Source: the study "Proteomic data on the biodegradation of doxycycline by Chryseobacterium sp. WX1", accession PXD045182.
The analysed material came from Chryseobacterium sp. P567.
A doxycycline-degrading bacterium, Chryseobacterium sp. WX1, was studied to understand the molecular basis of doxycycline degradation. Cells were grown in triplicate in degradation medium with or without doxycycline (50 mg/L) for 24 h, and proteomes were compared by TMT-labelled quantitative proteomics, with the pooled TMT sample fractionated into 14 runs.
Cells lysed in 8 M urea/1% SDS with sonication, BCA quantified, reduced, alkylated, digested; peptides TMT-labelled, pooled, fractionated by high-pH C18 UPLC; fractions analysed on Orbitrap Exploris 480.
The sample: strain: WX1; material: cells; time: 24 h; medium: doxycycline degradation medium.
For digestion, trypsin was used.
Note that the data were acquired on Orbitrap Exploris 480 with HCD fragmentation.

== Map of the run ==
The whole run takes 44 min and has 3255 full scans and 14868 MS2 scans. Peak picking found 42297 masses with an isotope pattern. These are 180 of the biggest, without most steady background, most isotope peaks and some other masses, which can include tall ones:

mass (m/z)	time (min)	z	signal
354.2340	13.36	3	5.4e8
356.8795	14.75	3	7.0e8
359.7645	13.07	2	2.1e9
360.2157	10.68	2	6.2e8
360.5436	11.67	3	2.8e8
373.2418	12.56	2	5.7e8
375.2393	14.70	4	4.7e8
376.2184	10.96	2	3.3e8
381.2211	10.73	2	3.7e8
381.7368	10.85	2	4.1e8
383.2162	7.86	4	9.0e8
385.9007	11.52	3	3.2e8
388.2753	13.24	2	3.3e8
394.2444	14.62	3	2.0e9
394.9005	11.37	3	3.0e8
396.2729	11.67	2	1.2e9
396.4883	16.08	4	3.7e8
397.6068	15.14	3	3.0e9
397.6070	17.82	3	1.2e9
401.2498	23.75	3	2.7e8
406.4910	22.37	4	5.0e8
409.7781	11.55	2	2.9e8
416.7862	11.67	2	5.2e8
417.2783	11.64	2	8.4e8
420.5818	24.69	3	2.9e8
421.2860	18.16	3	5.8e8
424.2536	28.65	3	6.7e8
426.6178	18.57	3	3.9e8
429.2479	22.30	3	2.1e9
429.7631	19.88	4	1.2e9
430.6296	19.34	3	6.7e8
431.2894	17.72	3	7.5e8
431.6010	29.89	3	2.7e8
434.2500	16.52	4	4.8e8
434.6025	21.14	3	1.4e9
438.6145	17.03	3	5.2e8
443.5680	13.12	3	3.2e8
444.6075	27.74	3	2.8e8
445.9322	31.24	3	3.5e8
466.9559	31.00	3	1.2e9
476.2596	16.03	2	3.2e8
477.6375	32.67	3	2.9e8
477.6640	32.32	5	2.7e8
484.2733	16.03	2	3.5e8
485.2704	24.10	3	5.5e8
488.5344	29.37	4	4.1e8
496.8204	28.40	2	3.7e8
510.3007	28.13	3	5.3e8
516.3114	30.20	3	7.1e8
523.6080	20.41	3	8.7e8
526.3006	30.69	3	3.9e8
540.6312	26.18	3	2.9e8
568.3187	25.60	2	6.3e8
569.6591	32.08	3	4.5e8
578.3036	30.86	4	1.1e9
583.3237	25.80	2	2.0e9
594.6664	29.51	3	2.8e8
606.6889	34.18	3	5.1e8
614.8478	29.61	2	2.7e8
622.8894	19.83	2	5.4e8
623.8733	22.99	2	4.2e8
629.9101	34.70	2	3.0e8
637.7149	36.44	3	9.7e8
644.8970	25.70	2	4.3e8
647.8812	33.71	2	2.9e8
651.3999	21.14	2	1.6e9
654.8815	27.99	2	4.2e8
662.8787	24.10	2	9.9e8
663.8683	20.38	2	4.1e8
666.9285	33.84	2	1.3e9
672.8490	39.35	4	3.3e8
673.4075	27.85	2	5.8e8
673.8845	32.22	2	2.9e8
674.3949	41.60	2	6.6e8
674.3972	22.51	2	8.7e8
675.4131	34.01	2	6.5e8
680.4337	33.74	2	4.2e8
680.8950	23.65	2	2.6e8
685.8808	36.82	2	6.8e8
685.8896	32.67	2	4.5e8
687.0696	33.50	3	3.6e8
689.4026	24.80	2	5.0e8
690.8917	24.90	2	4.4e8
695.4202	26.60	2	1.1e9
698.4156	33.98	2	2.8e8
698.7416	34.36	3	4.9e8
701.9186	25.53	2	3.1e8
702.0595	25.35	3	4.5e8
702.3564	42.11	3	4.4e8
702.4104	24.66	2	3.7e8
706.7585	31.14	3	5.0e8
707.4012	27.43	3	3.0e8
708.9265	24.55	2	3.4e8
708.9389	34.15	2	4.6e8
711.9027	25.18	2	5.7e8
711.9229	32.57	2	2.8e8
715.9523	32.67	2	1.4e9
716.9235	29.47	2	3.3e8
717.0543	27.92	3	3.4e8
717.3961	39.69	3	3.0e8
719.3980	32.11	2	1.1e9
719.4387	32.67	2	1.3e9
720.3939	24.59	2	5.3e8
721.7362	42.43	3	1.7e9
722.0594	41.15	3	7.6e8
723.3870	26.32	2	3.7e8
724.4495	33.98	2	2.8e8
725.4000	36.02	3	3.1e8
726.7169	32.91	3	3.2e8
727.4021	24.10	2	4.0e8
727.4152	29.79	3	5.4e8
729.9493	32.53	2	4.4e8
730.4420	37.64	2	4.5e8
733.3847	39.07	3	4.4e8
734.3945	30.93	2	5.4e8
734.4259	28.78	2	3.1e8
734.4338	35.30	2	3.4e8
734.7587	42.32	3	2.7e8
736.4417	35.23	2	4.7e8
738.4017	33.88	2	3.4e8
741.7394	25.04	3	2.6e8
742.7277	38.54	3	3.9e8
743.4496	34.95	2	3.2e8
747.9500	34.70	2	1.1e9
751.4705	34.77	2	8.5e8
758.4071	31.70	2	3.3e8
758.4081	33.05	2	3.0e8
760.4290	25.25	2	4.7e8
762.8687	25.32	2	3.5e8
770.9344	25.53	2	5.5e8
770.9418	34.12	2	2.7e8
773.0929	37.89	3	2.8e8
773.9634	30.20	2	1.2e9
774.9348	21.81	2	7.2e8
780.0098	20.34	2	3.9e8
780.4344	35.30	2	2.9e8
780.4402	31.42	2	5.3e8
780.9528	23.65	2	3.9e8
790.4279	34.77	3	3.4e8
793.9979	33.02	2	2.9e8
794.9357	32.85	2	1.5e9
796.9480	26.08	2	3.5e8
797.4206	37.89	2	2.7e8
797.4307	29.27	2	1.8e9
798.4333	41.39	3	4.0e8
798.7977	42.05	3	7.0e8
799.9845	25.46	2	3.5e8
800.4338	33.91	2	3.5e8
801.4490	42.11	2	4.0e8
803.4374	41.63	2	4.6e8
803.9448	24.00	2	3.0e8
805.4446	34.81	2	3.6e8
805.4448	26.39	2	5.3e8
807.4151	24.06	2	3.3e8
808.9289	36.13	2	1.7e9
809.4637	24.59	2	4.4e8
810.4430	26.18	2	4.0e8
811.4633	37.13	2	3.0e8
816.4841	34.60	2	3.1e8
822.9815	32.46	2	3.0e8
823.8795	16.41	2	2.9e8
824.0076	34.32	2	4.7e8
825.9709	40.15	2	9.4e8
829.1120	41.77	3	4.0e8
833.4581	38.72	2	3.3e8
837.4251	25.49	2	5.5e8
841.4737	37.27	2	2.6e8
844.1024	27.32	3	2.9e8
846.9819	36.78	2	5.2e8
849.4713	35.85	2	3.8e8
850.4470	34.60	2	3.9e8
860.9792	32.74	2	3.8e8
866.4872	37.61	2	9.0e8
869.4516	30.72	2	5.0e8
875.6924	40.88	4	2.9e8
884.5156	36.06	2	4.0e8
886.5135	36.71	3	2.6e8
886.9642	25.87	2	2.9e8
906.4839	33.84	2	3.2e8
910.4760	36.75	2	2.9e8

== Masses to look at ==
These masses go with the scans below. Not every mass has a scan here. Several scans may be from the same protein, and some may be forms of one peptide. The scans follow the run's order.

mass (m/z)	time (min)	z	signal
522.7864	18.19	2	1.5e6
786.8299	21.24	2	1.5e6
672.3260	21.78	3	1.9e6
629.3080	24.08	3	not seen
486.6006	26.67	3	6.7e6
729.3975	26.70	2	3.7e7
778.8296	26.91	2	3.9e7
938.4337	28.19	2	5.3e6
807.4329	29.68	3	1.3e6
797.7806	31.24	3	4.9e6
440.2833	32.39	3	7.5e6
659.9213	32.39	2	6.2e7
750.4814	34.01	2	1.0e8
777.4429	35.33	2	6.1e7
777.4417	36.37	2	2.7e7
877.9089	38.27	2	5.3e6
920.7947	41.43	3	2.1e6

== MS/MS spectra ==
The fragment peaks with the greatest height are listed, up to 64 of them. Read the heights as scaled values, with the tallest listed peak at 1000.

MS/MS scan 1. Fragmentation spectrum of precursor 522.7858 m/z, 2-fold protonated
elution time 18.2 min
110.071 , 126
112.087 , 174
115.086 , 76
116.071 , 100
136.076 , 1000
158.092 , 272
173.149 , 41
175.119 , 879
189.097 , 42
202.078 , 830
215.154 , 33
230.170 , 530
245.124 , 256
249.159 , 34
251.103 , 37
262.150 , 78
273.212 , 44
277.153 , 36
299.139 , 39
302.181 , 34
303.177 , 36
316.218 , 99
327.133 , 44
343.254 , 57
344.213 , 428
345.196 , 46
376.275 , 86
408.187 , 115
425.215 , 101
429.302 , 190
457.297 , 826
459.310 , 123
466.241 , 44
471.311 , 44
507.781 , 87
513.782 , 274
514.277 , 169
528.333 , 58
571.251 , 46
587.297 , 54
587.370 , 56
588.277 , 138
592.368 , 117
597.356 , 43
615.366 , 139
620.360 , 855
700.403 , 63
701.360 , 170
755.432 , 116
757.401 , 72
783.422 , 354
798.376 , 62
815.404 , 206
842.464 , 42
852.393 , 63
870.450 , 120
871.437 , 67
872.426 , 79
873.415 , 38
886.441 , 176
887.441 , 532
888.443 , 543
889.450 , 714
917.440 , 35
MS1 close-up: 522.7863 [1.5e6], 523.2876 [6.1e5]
Peptide: [+229.1629]-GGLYYSR
Estimated probability: 25%
Other contenders: [+229.1629]-GLGYYSR (15%); anything else (60%)
These differ by one swap of neighbours.
Interpreted peaks for the first candidate: 112.087 = immonium R-NH3, 136.076 = immonium Y, 158.092 = y1-NH3, 175.119 = y1, 230.170 = tag ion, 245.124 = y2-NH3, 249.159 = int LY-CO, 251.103 = int YS, 262.150 = y2, 277.153 = int LY, 299.139 = int YY-CO, 316.218 = a2, 327.133 = int YY, 344.213 = b2, 408.187 = y3-NH3, 425.215 = y3, 429.302 = a3, 457.297 = b3, 513.782 = parent-H2O 2+, 514.277 = parent-NH3 2+, 571.251 = y4-NH3, 588.277 = y4, 592.368 = a4, 620.360 = b4, 701.360 = y5, 755.432 = a5, 783.422 = b5, 842.464 = a6, 870.450 = b6

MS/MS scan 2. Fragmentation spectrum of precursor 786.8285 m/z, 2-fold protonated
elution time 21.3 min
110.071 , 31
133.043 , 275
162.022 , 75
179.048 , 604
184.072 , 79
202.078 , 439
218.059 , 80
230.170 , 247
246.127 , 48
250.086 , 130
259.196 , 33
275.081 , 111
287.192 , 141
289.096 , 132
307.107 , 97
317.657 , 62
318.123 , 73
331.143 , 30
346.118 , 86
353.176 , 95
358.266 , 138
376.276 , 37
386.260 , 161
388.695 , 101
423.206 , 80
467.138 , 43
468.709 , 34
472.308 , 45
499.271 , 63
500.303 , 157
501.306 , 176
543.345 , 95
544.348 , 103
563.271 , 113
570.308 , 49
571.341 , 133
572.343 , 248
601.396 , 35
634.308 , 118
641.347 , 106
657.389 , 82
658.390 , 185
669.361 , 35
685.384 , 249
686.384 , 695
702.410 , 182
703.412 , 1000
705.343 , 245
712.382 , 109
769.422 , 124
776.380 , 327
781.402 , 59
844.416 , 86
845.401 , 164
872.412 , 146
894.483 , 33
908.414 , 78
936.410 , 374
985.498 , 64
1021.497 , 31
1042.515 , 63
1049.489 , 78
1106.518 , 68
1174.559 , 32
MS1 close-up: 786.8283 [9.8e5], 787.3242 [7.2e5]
Peptide: [+229.1629]-AM[+15.9949]DAAAC[+57.0215]IGC[+57.0215]GAC[+57.0215]
Estimated probability: 99%
From: Succinate dehydrogenase/fumarate reductase iron-sulfur subunit (EG352_12540, A0A2P1DW22, Chryseobacterium indologenes)
Interpreted peaks: 133.043 = immonium C(cam), 179.048 = y1, 230.170 = tag ion, 250.086 = y2, 275.081 = int GC[+57.0215]G, 289.096 = y3-H2O, 307.107 = y3, 331.143 = int C[+57.0215]IG, 346.118 = int GC[+57.0215]GA, 467.138 = y4, 499.271 = b3-CH4SO, 563.271 = b3, 570.308 = b4-CH4SO, 634.308 = b4, 641.347 = b5-CH4SO, 705.343 = b5, 712.382 = b6-CH4SO, 776.380 = b6, 872.412 = b7-CH4SO, 908.414 = a7, 936.410 = b7, 985.498 = b8-CH4SO, 1021.497 = a8, 1042.515 = b9-CH4SO, 1049.489 = b8, 1106.518 = b9

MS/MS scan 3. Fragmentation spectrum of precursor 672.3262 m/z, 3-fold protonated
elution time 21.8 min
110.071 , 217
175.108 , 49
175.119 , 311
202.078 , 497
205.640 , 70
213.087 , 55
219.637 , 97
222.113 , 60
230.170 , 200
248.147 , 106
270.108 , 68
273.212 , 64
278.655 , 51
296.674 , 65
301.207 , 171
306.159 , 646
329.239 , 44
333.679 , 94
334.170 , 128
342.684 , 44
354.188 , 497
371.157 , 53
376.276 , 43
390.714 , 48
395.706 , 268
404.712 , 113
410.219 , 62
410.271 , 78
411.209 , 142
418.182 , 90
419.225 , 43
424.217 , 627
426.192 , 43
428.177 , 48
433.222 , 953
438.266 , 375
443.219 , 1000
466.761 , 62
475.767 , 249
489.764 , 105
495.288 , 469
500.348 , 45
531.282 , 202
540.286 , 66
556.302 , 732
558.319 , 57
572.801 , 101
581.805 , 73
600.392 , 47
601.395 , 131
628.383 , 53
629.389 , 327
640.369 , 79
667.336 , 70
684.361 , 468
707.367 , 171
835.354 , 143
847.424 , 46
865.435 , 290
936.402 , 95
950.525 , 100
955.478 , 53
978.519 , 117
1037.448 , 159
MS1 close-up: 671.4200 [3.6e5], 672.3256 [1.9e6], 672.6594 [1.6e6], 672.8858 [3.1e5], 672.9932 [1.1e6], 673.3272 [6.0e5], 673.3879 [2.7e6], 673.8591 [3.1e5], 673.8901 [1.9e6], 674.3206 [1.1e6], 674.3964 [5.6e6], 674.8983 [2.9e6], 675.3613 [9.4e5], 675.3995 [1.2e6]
Peptide: [+229.1629]-AHGPDTGITTC[+47.9847]QLHMR
Estimated probability: 90%
From: Succinate dehydrogenase/fumarate reductase iron-sulfur subunit (EG352_12540, A0A2P1DW22, Chryseobacterium indologenes)
Interpreted peaks: 110.071 = immonium H, 175.119 = y1, 213.087 = int PD, 219.637 = b2 2+, 222.113 = y3 2+, 230.170 = tag ion, 248.147 = b3 2+, 270.108 = int GPD, 273.212 = a1, 278.655 = y4 2+, 296.674 = b4 2+, 301.207 = b1, 306.159 = y2, 334.170 = y5-NH3 2+, 342.684 = y5 2+, 354.188 = b5 2+, 371.157 = int GPDT, 395.706 = b6-H2O 2+, 404.712 = b6 2+, 410.271 = a2, 418.182 = y6 2+, 424.217 = b7-H2O 2+, 426.192 = y3-NH3, 433.222 = b7 2+, 438.266 = b2, 443.219 = y3, 489.764 = b8 2+, 495.288 = b3, 531.282 = b9-H2O 2+, 540.286 = b9 2+, 556.302 = y4, 581.805 = b10-H2O 2+, 667.336 = y5-NH3, 684.361 = y5, 707.367 = b5, 835.354 = y6, 847.424 = b7-H2O, 865.435 = b7, 936.402 = y7, 950.525 = a8, 978.519 = b8, 1037.448 = y8

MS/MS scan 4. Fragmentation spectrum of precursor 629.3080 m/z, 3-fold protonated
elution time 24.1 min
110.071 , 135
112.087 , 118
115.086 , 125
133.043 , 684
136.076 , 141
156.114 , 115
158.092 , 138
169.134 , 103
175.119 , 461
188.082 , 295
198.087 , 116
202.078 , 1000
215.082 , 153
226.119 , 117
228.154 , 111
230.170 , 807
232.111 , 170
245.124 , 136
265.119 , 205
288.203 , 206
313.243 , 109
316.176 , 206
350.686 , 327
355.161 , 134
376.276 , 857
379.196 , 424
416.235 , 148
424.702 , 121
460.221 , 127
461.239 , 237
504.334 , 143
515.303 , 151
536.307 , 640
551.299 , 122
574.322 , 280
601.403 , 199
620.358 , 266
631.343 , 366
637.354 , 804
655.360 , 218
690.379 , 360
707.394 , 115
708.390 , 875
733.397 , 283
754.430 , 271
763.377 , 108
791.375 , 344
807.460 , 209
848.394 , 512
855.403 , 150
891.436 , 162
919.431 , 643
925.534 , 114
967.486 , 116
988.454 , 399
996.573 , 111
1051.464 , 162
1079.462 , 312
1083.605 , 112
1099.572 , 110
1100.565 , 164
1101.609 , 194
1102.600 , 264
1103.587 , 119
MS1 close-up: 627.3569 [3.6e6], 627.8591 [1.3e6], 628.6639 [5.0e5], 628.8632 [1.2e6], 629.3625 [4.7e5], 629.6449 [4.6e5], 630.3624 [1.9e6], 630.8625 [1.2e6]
Peptide: [+229.1629]-AC[+57.0215]IGC[+57.0215]GAC[+57.0215]VATC[+57.0215]K[+229.1629]
Estimated probability: 99%
From: Succinate dehydrogenase/fumarate reductase iron-sulfur subunit (EG352_12540, A0A2P1DW22, Chryseobacterium indologenes)
Interpreted peaks: 133.043 = immonium C(cam), 230.170 = tag ion, 376.276 = y1, 461.239 = b2, 536.307 = y2, 574.322 = b3, 631.343 = b4, 637.354 = y3, 690.379 = y4-H2O, 708.390 = y4, 763.377 = a5, 791.375 = b5, 807.460 = y5, 848.394 = b6, 891.436 = a7, 919.431 = b7, 967.486 = y6, 1051.464 = a8, 1079.462 = b8

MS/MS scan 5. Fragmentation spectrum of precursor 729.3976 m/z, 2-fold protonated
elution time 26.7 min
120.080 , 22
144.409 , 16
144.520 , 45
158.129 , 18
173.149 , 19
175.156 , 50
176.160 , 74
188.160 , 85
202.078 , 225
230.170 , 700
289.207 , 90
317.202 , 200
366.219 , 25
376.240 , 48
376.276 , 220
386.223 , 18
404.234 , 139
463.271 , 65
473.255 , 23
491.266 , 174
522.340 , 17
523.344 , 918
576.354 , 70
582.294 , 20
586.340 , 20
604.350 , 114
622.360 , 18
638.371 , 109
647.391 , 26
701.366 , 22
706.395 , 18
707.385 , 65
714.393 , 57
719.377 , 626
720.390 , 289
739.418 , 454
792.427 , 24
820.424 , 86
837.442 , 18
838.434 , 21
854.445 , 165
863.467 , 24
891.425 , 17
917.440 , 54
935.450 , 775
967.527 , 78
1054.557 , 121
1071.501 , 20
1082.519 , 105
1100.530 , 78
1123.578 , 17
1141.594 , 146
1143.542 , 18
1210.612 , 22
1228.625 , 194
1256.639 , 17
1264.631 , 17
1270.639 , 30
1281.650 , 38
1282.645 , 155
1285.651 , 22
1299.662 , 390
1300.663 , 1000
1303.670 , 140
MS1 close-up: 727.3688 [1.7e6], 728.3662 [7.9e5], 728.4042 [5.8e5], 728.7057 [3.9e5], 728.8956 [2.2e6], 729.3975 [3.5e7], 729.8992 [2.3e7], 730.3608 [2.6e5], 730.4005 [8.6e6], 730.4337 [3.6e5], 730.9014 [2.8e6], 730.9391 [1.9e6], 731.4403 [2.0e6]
Peptide: [+229.1629]-SSSLDTDFK[+229.1629]
Estimated probability: 99%
From: 3-oxoacyl-ACP synthase (EG352_13345, A0AAD1DXE0, Chryseobacterium indologenes)
Interpreted peaks: 120.080 = immonium F, 230.170 = tag ion, 289.207 = a1, 317.202 = b1, 376.240 = a2, 376.276 = y1, 386.223 = b2-H2O, 404.234 = b2, 463.271 = a3, 473.255 = b3-H2O, 491.266 = b3, 523.344 = y2, 576.354 = a4, 586.340 = b4-H2O, 604.350 = b4, 638.371 = y3, 701.366 = b5-H2O, 719.377 = b5, 720.390 = parent-H2O 2+, 739.418 = y4, 792.427 = a6, 820.424 = b6, 854.445 = y5, 917.440 = b7-H2O, 935.450 = b7, 967.527 = y6, 1054.557 = y7, 1082.519 = b8, 1123.578 = y8-H2O, 1141.594 = y8

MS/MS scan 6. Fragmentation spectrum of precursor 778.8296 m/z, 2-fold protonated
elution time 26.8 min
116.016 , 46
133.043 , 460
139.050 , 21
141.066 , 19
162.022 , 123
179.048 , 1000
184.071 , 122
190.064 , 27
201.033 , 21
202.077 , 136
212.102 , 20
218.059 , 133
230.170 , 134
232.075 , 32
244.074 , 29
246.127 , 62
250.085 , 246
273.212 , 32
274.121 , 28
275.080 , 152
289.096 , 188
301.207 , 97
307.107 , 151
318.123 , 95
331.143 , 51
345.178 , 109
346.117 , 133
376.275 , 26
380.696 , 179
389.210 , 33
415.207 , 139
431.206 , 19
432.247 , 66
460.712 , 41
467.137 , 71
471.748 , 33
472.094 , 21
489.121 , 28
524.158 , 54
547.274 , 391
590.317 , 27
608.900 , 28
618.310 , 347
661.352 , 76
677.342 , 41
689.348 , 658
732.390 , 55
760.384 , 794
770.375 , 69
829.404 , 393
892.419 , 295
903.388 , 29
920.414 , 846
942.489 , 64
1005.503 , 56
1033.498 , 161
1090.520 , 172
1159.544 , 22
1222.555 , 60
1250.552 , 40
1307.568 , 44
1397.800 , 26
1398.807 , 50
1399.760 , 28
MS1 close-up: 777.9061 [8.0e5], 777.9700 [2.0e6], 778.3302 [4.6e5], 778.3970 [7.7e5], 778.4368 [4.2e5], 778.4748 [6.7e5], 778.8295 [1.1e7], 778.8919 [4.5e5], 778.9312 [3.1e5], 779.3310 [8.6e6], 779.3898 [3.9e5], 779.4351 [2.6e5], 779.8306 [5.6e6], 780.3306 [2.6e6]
Compared with scan 2, the neutral mass is about 16.00 Da lighter. Shared peaks include that scan's y1, y2, y3 and y4. Shifted by that mass: that scan's b3 to 547.274, b4 to 618.310, b5 to 689.348, b6 to 760.384, b7 to 920.414.
Peptide: [+229.1629]-AMDAAAC[+57.0215]IGC[+57.0215]GAC[+57.0215]
Estimated probability: 99%
From: Succinate dehydrogenase/fumarate reductase iron-sulfur subunit (EG352_12540, A0A2P1DW22, Chryseobacterium indologenes)
Interpreted peaks: 133.043 = immonium C(cam), 179.048 = y1, 190.064 = int GC[+57.0215]-CO, 218.059 = int GC[+57.0215], 230.170 = tag ion, 232.075 = y2-H2O, 246.127 = int C[+57.0215]I-CO, 250.085 = y2, 273.212 = a1, 274.121 = int C[+57.0215]I, 275.080 = int GC[+57.0215]G, 289.096 = y3-H2O, 301.207 = b1, 307.107 = y3, 331.143 = int C[+57.0215]IG, 346.117 = int GC[+57.0215]GA, 432.247 = b2, 467.137 = y4, 524.158 = y5, 547.274 = b3, 590.317 = a4, 618.310 = b4, 661.352 = a5, 689.348 = b5, 732.390 = a6, 760.384 = b6, 892.419 = a7, 920.414 = b7, 1005.503 = a8, 1033.498 = b8, 1090.520 = b9, 1222.555 = a10, 1250.552 = b10, 1307.568 = b11

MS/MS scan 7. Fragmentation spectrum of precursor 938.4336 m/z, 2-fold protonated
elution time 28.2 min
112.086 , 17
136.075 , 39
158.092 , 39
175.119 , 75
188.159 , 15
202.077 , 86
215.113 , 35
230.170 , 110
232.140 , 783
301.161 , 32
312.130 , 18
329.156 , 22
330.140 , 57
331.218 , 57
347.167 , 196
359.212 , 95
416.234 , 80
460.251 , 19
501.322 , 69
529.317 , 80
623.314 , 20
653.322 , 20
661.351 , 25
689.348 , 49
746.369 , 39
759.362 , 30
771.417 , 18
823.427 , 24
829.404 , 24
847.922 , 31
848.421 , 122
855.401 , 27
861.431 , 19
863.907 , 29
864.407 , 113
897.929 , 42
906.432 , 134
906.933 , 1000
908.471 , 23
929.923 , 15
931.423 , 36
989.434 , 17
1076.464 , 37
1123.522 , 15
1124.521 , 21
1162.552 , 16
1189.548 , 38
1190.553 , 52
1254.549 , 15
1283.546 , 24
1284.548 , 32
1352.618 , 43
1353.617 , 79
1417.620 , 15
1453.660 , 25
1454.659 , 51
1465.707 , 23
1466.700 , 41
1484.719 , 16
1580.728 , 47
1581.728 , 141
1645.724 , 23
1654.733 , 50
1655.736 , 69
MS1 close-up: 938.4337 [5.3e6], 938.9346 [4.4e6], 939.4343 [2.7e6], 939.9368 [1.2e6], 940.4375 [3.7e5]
Peptide: [+229.1629]-EGIC[+57.0215]GM[+15.9949]C[+57.0215]SLYIN[+0.9840]GR
Estimated probability: 99%
From: Succinate dehydrogenase/fumarate reductase iron-sulfur subunit (EG352_12540, A0A2P1DW22, Chryseobacterium indologenes)
Interpreted peaks: 112.086 = immonium R-NH3, 136.075 = immonium Y, 158.092 = y1-NH3, 175.119 = y1, 215.113 = y2-NH3, 230.170 = tag ion, 232.140 = y2, 329.156 = y3-H2O, 330.140 = y3-NH3, 331.218 = a1, 347.167 = y3, 359.212 = b1, 416.234 = b2, 460.251 = y4, 501.322 = a3, 529.317 = b3, 623.314 = y5, 661.351 = a4, 689.348 = b4, 746.369 = b5, 823.427 = y7, 829.404 = b6-CH4SO, 906.432 = parent-CH4SO 2+, 929.923 = parent-NH3 2+, 989.434 = b7-CH4SO, 1076.464 = b8-CH4SO, 1123.522 = y10-CH4SO, 1124.521 = y10-CH4SO isotope, 1189.548 = b9-CH4SO, 1190.553 = b9-CH4SO isotope, 1283.546 = y11-CH4SO, 1284.548 = y11-CH4SO isotope, 1352.618 = b10-CH4SO, 1453.660 = y13-CH4SO, 1465.707 = b11-CH4SO, 1580.728 = b12-CH4SO

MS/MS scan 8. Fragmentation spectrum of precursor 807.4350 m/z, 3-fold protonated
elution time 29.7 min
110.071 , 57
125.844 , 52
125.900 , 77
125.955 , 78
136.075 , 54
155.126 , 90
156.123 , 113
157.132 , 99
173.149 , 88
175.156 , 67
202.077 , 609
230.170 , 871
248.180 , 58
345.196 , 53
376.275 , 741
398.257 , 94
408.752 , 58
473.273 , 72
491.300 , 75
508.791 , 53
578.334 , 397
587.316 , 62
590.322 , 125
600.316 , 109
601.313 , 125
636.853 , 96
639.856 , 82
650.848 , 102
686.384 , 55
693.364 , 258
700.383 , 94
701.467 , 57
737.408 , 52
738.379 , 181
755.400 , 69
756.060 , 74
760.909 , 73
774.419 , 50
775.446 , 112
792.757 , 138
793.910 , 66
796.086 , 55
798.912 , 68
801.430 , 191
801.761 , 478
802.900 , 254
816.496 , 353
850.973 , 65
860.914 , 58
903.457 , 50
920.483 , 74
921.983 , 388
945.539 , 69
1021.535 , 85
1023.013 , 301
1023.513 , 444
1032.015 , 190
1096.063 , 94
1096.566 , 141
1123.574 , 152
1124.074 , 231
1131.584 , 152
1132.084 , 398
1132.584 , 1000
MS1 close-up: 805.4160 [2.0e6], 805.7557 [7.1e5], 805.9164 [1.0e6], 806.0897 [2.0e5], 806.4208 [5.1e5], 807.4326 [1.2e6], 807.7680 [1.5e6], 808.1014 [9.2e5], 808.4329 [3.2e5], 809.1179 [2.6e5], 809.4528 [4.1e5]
Peptide: no confident match

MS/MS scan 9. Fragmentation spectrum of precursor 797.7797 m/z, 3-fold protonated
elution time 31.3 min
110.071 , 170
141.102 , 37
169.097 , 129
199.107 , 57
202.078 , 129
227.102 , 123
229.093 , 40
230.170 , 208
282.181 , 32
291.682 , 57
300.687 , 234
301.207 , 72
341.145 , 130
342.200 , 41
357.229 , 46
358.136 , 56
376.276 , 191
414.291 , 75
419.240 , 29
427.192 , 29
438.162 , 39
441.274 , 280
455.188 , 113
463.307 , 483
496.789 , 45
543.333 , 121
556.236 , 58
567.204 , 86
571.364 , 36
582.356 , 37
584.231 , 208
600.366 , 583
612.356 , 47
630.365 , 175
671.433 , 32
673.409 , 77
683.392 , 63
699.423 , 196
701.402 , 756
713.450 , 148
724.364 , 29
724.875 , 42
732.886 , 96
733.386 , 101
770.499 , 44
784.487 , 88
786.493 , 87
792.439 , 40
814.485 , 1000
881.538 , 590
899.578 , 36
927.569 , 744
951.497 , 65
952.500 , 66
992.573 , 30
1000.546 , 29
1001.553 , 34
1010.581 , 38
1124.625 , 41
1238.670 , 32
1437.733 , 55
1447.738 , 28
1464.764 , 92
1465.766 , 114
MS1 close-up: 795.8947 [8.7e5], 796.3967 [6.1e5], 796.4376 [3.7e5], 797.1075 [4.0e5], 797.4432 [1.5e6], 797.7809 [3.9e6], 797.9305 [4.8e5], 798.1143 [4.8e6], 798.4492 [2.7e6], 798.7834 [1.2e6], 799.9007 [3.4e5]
Peptide: no reliable match

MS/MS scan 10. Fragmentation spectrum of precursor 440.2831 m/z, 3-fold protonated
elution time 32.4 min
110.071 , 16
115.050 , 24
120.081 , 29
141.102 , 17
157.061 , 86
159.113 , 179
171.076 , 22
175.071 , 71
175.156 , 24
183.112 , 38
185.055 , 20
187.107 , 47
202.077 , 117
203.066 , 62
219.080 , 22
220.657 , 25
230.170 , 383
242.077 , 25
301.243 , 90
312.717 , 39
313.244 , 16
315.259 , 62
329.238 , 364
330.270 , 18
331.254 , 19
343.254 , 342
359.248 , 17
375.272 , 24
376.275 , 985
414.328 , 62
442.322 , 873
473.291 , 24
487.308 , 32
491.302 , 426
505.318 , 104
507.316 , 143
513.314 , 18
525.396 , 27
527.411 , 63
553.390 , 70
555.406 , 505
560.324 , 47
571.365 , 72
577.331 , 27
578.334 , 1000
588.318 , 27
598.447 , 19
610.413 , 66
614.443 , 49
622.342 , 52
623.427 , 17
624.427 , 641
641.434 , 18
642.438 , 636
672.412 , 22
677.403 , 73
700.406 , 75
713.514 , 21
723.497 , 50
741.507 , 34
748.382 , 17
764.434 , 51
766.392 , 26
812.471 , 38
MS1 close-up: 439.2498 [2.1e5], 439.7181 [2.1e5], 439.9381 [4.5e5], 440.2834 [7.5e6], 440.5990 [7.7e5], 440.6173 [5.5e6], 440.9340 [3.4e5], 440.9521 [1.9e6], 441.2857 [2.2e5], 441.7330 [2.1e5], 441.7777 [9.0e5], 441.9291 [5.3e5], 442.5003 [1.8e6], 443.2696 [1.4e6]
Peptide: [+229.1629]-VLISVSDK[+229.1629]
Estimated probability: 99%
From: Bifunctional purine biosynthesis protein PurH (purH, A0A411DM61, Chryseobacterium indologenes)
Interpreted peaks: 159.113 = int SV-CO, 175.071 = int SD-CO, 185.055 = int SD-H2O, 187.107 = int SV, 203.066 = int SD, 230.170 = tag ion, 301.243 = a1, 329.238 = b1, 359.248 = y1-NH3, 376.275 = y1, 414.328 = a2, 442.322 = b2, 473.291 = y2-H2O, 491.302 = y2, 527.411 = a3, 555.406 = b3, 560.324 = y3-H2O, 578.334 = y3, 614.443 = a4, 624.427 = b4-H2O, 642.438 = b4, 677.403 = y4, 713.514 = a5, 723.497 = b5-H2O, 741.507 = b5, 764.434 = y5

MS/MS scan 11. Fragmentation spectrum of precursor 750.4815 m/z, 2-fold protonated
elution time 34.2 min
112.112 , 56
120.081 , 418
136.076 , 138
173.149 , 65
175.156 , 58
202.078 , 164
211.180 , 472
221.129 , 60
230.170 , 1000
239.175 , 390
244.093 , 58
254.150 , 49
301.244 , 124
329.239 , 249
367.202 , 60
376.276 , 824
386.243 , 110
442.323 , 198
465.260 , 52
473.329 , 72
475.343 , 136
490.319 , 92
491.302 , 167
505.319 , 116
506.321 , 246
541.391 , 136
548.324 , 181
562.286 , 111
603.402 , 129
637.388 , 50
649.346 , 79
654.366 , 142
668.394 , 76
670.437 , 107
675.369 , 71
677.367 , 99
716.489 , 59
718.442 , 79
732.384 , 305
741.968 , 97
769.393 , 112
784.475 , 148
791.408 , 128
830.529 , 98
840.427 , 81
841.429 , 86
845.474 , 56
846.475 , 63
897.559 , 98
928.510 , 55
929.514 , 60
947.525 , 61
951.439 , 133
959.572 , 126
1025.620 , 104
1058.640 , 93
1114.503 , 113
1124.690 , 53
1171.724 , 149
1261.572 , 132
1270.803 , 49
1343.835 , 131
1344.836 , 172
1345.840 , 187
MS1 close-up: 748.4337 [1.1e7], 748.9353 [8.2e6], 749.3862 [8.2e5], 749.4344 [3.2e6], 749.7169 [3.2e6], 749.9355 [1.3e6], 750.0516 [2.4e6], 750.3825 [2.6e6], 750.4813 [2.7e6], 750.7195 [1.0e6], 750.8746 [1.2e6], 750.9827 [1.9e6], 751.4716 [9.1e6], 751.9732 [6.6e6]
Peptide: [+229.1629]-VLVENIQVK[+229.1629]
Estimated probability: 99%
From: BON domain-containing protein (EU348_21830, A0A411DTI2, Chryseobacterium indologenes)
Interpreted peaks: 230.170 = tag ion, 301.244 = a1, 329.239 = b1, 376.276 = y1, 442.323 = b2, 475.343 = y2, 541.391 = b3, 603.402 = y3, 670.437 = b4, 716.489 = y4, 741.968 = parent-NH3 2+, 784.475 = b5, 830.529 = y5, 897.559 = b6, 959.572 = y6, 1025.620 = b7, 1058.640 = y7, 1124.690 = b8, 1171.724 = y8

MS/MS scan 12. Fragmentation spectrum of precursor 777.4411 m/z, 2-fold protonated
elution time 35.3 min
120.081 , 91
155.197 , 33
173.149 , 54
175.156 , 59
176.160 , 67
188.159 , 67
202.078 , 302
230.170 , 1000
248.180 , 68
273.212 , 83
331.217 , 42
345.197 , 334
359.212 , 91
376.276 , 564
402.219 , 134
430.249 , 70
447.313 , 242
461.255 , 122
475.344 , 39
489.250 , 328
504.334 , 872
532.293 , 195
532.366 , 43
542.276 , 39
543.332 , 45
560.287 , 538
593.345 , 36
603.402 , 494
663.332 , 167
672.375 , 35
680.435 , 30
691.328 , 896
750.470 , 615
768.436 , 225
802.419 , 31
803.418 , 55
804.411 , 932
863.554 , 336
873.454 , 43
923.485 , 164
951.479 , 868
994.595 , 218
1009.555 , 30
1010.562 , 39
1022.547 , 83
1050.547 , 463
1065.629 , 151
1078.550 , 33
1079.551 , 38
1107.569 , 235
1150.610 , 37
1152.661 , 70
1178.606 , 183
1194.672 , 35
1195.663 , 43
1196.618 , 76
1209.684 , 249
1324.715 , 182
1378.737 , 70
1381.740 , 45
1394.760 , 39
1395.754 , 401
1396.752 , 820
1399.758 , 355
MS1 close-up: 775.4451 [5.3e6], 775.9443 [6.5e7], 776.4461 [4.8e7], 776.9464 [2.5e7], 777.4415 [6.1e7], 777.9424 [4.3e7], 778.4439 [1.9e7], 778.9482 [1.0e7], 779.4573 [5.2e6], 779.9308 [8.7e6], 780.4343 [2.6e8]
Peptide: [+229.1629]-N[+0.9840]GSAMLFVGAK[+229.1629]
Estimated probability: 99%
From: Succinate dehydrogenase/fumarate reductase iron-sulfur subunit (EG352_12540, A0A2P1DW22, Chryseobacterium indologenes)
Interpreted peaks: 120.081 = immonium F, 230.170 = tag ion, 345.197 = b1, 376.276 = y1, 402.219 = b2, 447.313 = y2, 461.255 = a3, 489.250 = b3, 504.334 = y3, 532.293 = a4, 542.276 = b4-H2O, 560.287 = b4, 603.402 = y4, 663.332 = a5, 691.328 = b5, 750.470 = y5, 768.436 = parent-H2O 2+, 804.411 = b6, 863.554 = y6, 923.485 = a7, 951.479 = b7, 994.595 = y7, 1022.547 = a8, 1050.547 = b8, 1065.629 = y8, 1107.569 = b9, 1150.610 = a10, 1152.661 = y9, 1178.606 = b10, 1209.684 = y10

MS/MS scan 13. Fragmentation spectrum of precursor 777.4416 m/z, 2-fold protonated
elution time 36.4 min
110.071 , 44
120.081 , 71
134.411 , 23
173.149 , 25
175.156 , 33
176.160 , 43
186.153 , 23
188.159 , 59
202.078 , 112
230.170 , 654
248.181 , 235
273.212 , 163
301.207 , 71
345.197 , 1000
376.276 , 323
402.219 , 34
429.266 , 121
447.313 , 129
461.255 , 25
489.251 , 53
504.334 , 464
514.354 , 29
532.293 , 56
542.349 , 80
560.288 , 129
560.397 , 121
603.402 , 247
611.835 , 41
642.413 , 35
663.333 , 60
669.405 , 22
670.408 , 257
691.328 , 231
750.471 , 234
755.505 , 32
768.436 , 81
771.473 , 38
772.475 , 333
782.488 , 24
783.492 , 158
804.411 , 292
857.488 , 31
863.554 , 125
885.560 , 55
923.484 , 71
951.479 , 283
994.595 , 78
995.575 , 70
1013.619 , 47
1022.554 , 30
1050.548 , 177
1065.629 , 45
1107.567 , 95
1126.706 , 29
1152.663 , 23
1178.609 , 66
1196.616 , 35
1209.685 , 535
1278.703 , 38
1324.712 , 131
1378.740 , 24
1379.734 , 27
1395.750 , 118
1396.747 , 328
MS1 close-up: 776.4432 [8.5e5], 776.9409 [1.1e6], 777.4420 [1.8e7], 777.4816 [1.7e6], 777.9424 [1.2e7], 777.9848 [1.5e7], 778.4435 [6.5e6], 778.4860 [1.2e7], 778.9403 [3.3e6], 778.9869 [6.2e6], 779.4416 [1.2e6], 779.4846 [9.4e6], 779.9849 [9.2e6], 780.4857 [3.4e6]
Same precursor as scan 12. The peaks in common include scan 12's y3, y4, y5, y6, y7, y8, y9 and y10.
Peptide: [+229.1629]-N[+0.9840]GSAMLFVGAK[+229.1629]
Estimated probability: 99%
From: Succinate dehydrogenase/fumarate reductase iron-sulfur subunit (EG352_12540, A0A2P1DW22, Chryseobacterium indologenes)
Interpreted peaks: 120.081 = immonium F, 230.170 = tag ion, 345.197 = b1, 376.276 = y1, 402.219 = b2, 447.313 = y2, 461.255 = a3, 489.251 = b3, 504.334 = y3, 532.293 = a4, 560.288 = b4, 603.402 = y4, 663.333 = a5, 691.328 = b5, 750.471 = y5, 768.436 = parent-H2O 2+, 804.411 = b6, 863.554 = y6, 923.484 = a7, 951.479 = b7, 994.595 = y7, 1022.554 = a8, 1050.548 = b8, 1065.629 = y8, 1107.567 = b9, 1152.663 = y9, 1178.609 = b10, 1209.685 = y10

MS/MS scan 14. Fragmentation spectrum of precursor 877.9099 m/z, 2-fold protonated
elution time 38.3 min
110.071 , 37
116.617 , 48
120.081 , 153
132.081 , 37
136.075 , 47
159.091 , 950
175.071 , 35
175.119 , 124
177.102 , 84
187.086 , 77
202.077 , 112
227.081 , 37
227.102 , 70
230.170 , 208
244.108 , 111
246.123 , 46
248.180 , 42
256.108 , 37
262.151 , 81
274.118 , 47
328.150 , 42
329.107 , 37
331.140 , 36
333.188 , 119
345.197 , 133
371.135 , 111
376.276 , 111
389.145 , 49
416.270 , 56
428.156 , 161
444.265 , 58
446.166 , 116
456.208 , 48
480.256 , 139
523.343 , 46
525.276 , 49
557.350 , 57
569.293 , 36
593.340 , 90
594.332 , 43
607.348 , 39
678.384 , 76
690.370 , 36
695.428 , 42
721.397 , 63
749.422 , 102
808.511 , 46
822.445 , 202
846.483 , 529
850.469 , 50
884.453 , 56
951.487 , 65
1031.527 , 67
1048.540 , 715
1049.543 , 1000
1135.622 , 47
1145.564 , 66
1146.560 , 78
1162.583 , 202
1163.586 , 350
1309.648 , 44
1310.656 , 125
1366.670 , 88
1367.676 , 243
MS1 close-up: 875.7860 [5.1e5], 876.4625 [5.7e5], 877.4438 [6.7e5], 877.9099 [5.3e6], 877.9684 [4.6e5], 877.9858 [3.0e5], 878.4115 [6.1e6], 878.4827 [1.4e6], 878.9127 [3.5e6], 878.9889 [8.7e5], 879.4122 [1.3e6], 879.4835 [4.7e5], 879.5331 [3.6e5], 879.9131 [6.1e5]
Peptide: DSWGFNPETQLFASR
Estimated probability: 99%
From: S9 family peptidase (EU348_09810, A0A411DM74, Chryseobacterium indologenes)
Interpreted peaks: 120.081 = immonium F, 159.091 = immonium W, 175.071 = a2, 175.119 = y1, 227.102 = int PE, 244.108 = int WG, 246.123 = int SW-CO, 256.108 = int SW-H2O, 262.151 = y2, 274.118 = int SW, 328.150 = int PET, 331.140 = int SWG, 333.188 = y3, 371.135 = b3-H2O, 389.145 = b3, 428.156 = b4-H2O, 446.166 = b4, 456.208 = int PETQ, 480.256 = y4, 569.293 = int PETQL, 593.340 = y5, 721.397 = y6, 822.445 = y7, 951.487 = y8, 1048.540 = y9, 1145.564 = y10-NH3, 1146.560 = y10-NH3 isotope, 1162.583 = y10, 1309.648 = y11, 1366.670 = y12

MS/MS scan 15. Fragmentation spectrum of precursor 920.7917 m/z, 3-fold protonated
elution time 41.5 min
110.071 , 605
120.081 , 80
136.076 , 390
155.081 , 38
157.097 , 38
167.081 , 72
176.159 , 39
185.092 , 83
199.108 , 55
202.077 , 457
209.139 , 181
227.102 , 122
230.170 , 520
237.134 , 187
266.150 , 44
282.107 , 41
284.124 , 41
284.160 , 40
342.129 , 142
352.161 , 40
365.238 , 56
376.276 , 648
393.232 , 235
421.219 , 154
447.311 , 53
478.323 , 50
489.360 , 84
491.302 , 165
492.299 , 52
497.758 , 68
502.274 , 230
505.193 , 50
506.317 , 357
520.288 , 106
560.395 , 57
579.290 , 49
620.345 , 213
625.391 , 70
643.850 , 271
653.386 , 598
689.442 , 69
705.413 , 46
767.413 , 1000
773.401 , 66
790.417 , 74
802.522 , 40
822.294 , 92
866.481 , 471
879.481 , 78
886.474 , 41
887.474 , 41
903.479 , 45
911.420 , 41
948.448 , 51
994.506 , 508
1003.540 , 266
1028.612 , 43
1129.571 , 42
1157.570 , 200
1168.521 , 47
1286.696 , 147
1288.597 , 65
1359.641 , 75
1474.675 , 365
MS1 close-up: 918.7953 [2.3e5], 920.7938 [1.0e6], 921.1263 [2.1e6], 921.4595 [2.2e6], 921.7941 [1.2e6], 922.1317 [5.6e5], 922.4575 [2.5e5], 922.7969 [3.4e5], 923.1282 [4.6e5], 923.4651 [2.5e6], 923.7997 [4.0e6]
Peptide: [+229.1629]-YLFPEDYMADPSVHVFEDK[+229.1629]
Estimated probability: 99%
From: Alpha-N-arabinofuranosidase (EU348_20855, A0A411DT00, Chryseobacterium indologenes)
Interpreted peaks: 110.071 = immonium H, 120.081 = immonium F, 136.076 = immonium Y, 157.097 = int PS-CO, 167.081 = int PS-H2O, 185.092 = int PS, 199.108 = int PE-CO, 209.139 = int VH-CO, 227.102 = int PE, 230.170 = tag ion, 237.134 = int VH, 266.150 = int PSV-H2O, 284.124 = int ADP, 284.160 = int PSV, 342.129 = int PED, 365.238 = a1, 376.276 = y1, 393.232 = b1, 421.219 = int PSVH, 478.323 = a2, 491.302 = y2, 502.274 = y6 2+, 505.193 = int PEDY, 506.317 = b2, 520.288 = int PSVHV, 620.345 = y3, 625.391 = a3, 643.850 = y9 2+, 653.386 = b3, 767.413 = y4, 866.481 = y5, 879.481 = b5, 994.506 = b6, 1003.540 = y6, 1129.571 = a7, 1157.570 = b7, 1286.696 = y9, 1359.641 = b9, 1474.675 = b10

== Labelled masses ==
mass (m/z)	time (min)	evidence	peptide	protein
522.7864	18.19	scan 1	[+229.1629]-GGLYYSR (only a guess)	-
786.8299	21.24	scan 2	[+229.1629]-AM[+15.9949]DAAAC[+57.0215]IGC[+57.0215]GAC[+57.0215]	Succinate dehydrogenase/fumarate reductase iron-sulfur subunit (A0A2P1DW22)
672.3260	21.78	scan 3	[+229.1629]-AHGPDTGITTC[+47.9847]QLHMR	Succinate dehydrogenase/fumarate reductase iron-sulfur subunit (A0A2P1DW22)
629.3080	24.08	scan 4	[+229.1629]-AC[+57.0215]IGC[+57.0215]GAC[+57.0215]VATC[+57.0215]K[+229.1629]	Succinate dehydrogenase/fumarate reductase iron-sulfur subunit (A0A2P1DW22)
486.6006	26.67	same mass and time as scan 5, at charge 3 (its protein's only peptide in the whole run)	[+229.1629]-SSSLDTDFK[+229.1629]	3-oxoacyl-ACP synthase (A0AAD1DXE0) (rests on one peptide)
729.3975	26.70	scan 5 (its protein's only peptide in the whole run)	[+229.1629]-SSSLDTDFK[+229.1629]	3-oxoacyl-ACP synthase (A0AAD1DXE0) (rests on one peptide)
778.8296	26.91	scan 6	[+229.1629]-AMDAAAC[+57.0215]IGC[+57.0215]GAC[+57.0215]	Succinate dehydrogenase/fumarate reductase iron-sulfur subunit (A0A2P1DW22)
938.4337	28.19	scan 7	[+229.1629]-EGIC[+57.0215]GM[+15.9949]C[+57.0215]SLYIN[+0.9840]GR	Succinate dehydrogenase/fumarate reductase iron-sulfur subunit (A0A2P1DW22)
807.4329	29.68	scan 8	unknown	-
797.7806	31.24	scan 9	unknown	-
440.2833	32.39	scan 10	[+229.1629]-VLISVSDK[+229.1629]	purH
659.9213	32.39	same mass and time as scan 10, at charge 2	[+229.1629]-VLISVSDK[+229.1629]	purH
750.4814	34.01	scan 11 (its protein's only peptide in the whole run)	[+229.1629]-VLVENIQVK[+229.1629]	BON domain-containing protein (A0A411DTI2) (rests on one peptide)
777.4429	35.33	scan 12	[+229.1629]-N[+0.9840]GSAMLFVGAK[+229.1629]	Succinate dehydrogenase/fumarate reductase iron-sulfur subunit (A0A2P1DW22)
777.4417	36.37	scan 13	[+229.1629]-N[+0.9840]GSAMLFVGAK[+229.1629]	Succinate dehydrogenase/fumarate reductase iron-sulfur subunit (A0A2P1DW22)
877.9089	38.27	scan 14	DSWGFNPETQLFASR	S9 family peptidase (A0A411DM74)
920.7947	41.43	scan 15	[+229.1629]-YLFPEDYMADPSVHVFEDK[+229.1629]	Alpha-N-arabinofuranosidase (A0A411DT00)

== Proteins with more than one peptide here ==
- Scans 2, 3, 4, 6, 7, 12 and 13: 5 peptides of Succinate dehydrogenase/fumarate reductase iron-sulfur subunit (EG352_12540, A0A2P1DW22, Chryseobacterium indologenes). These scans cover residues 66-95 and 160-188 of its 255 residues.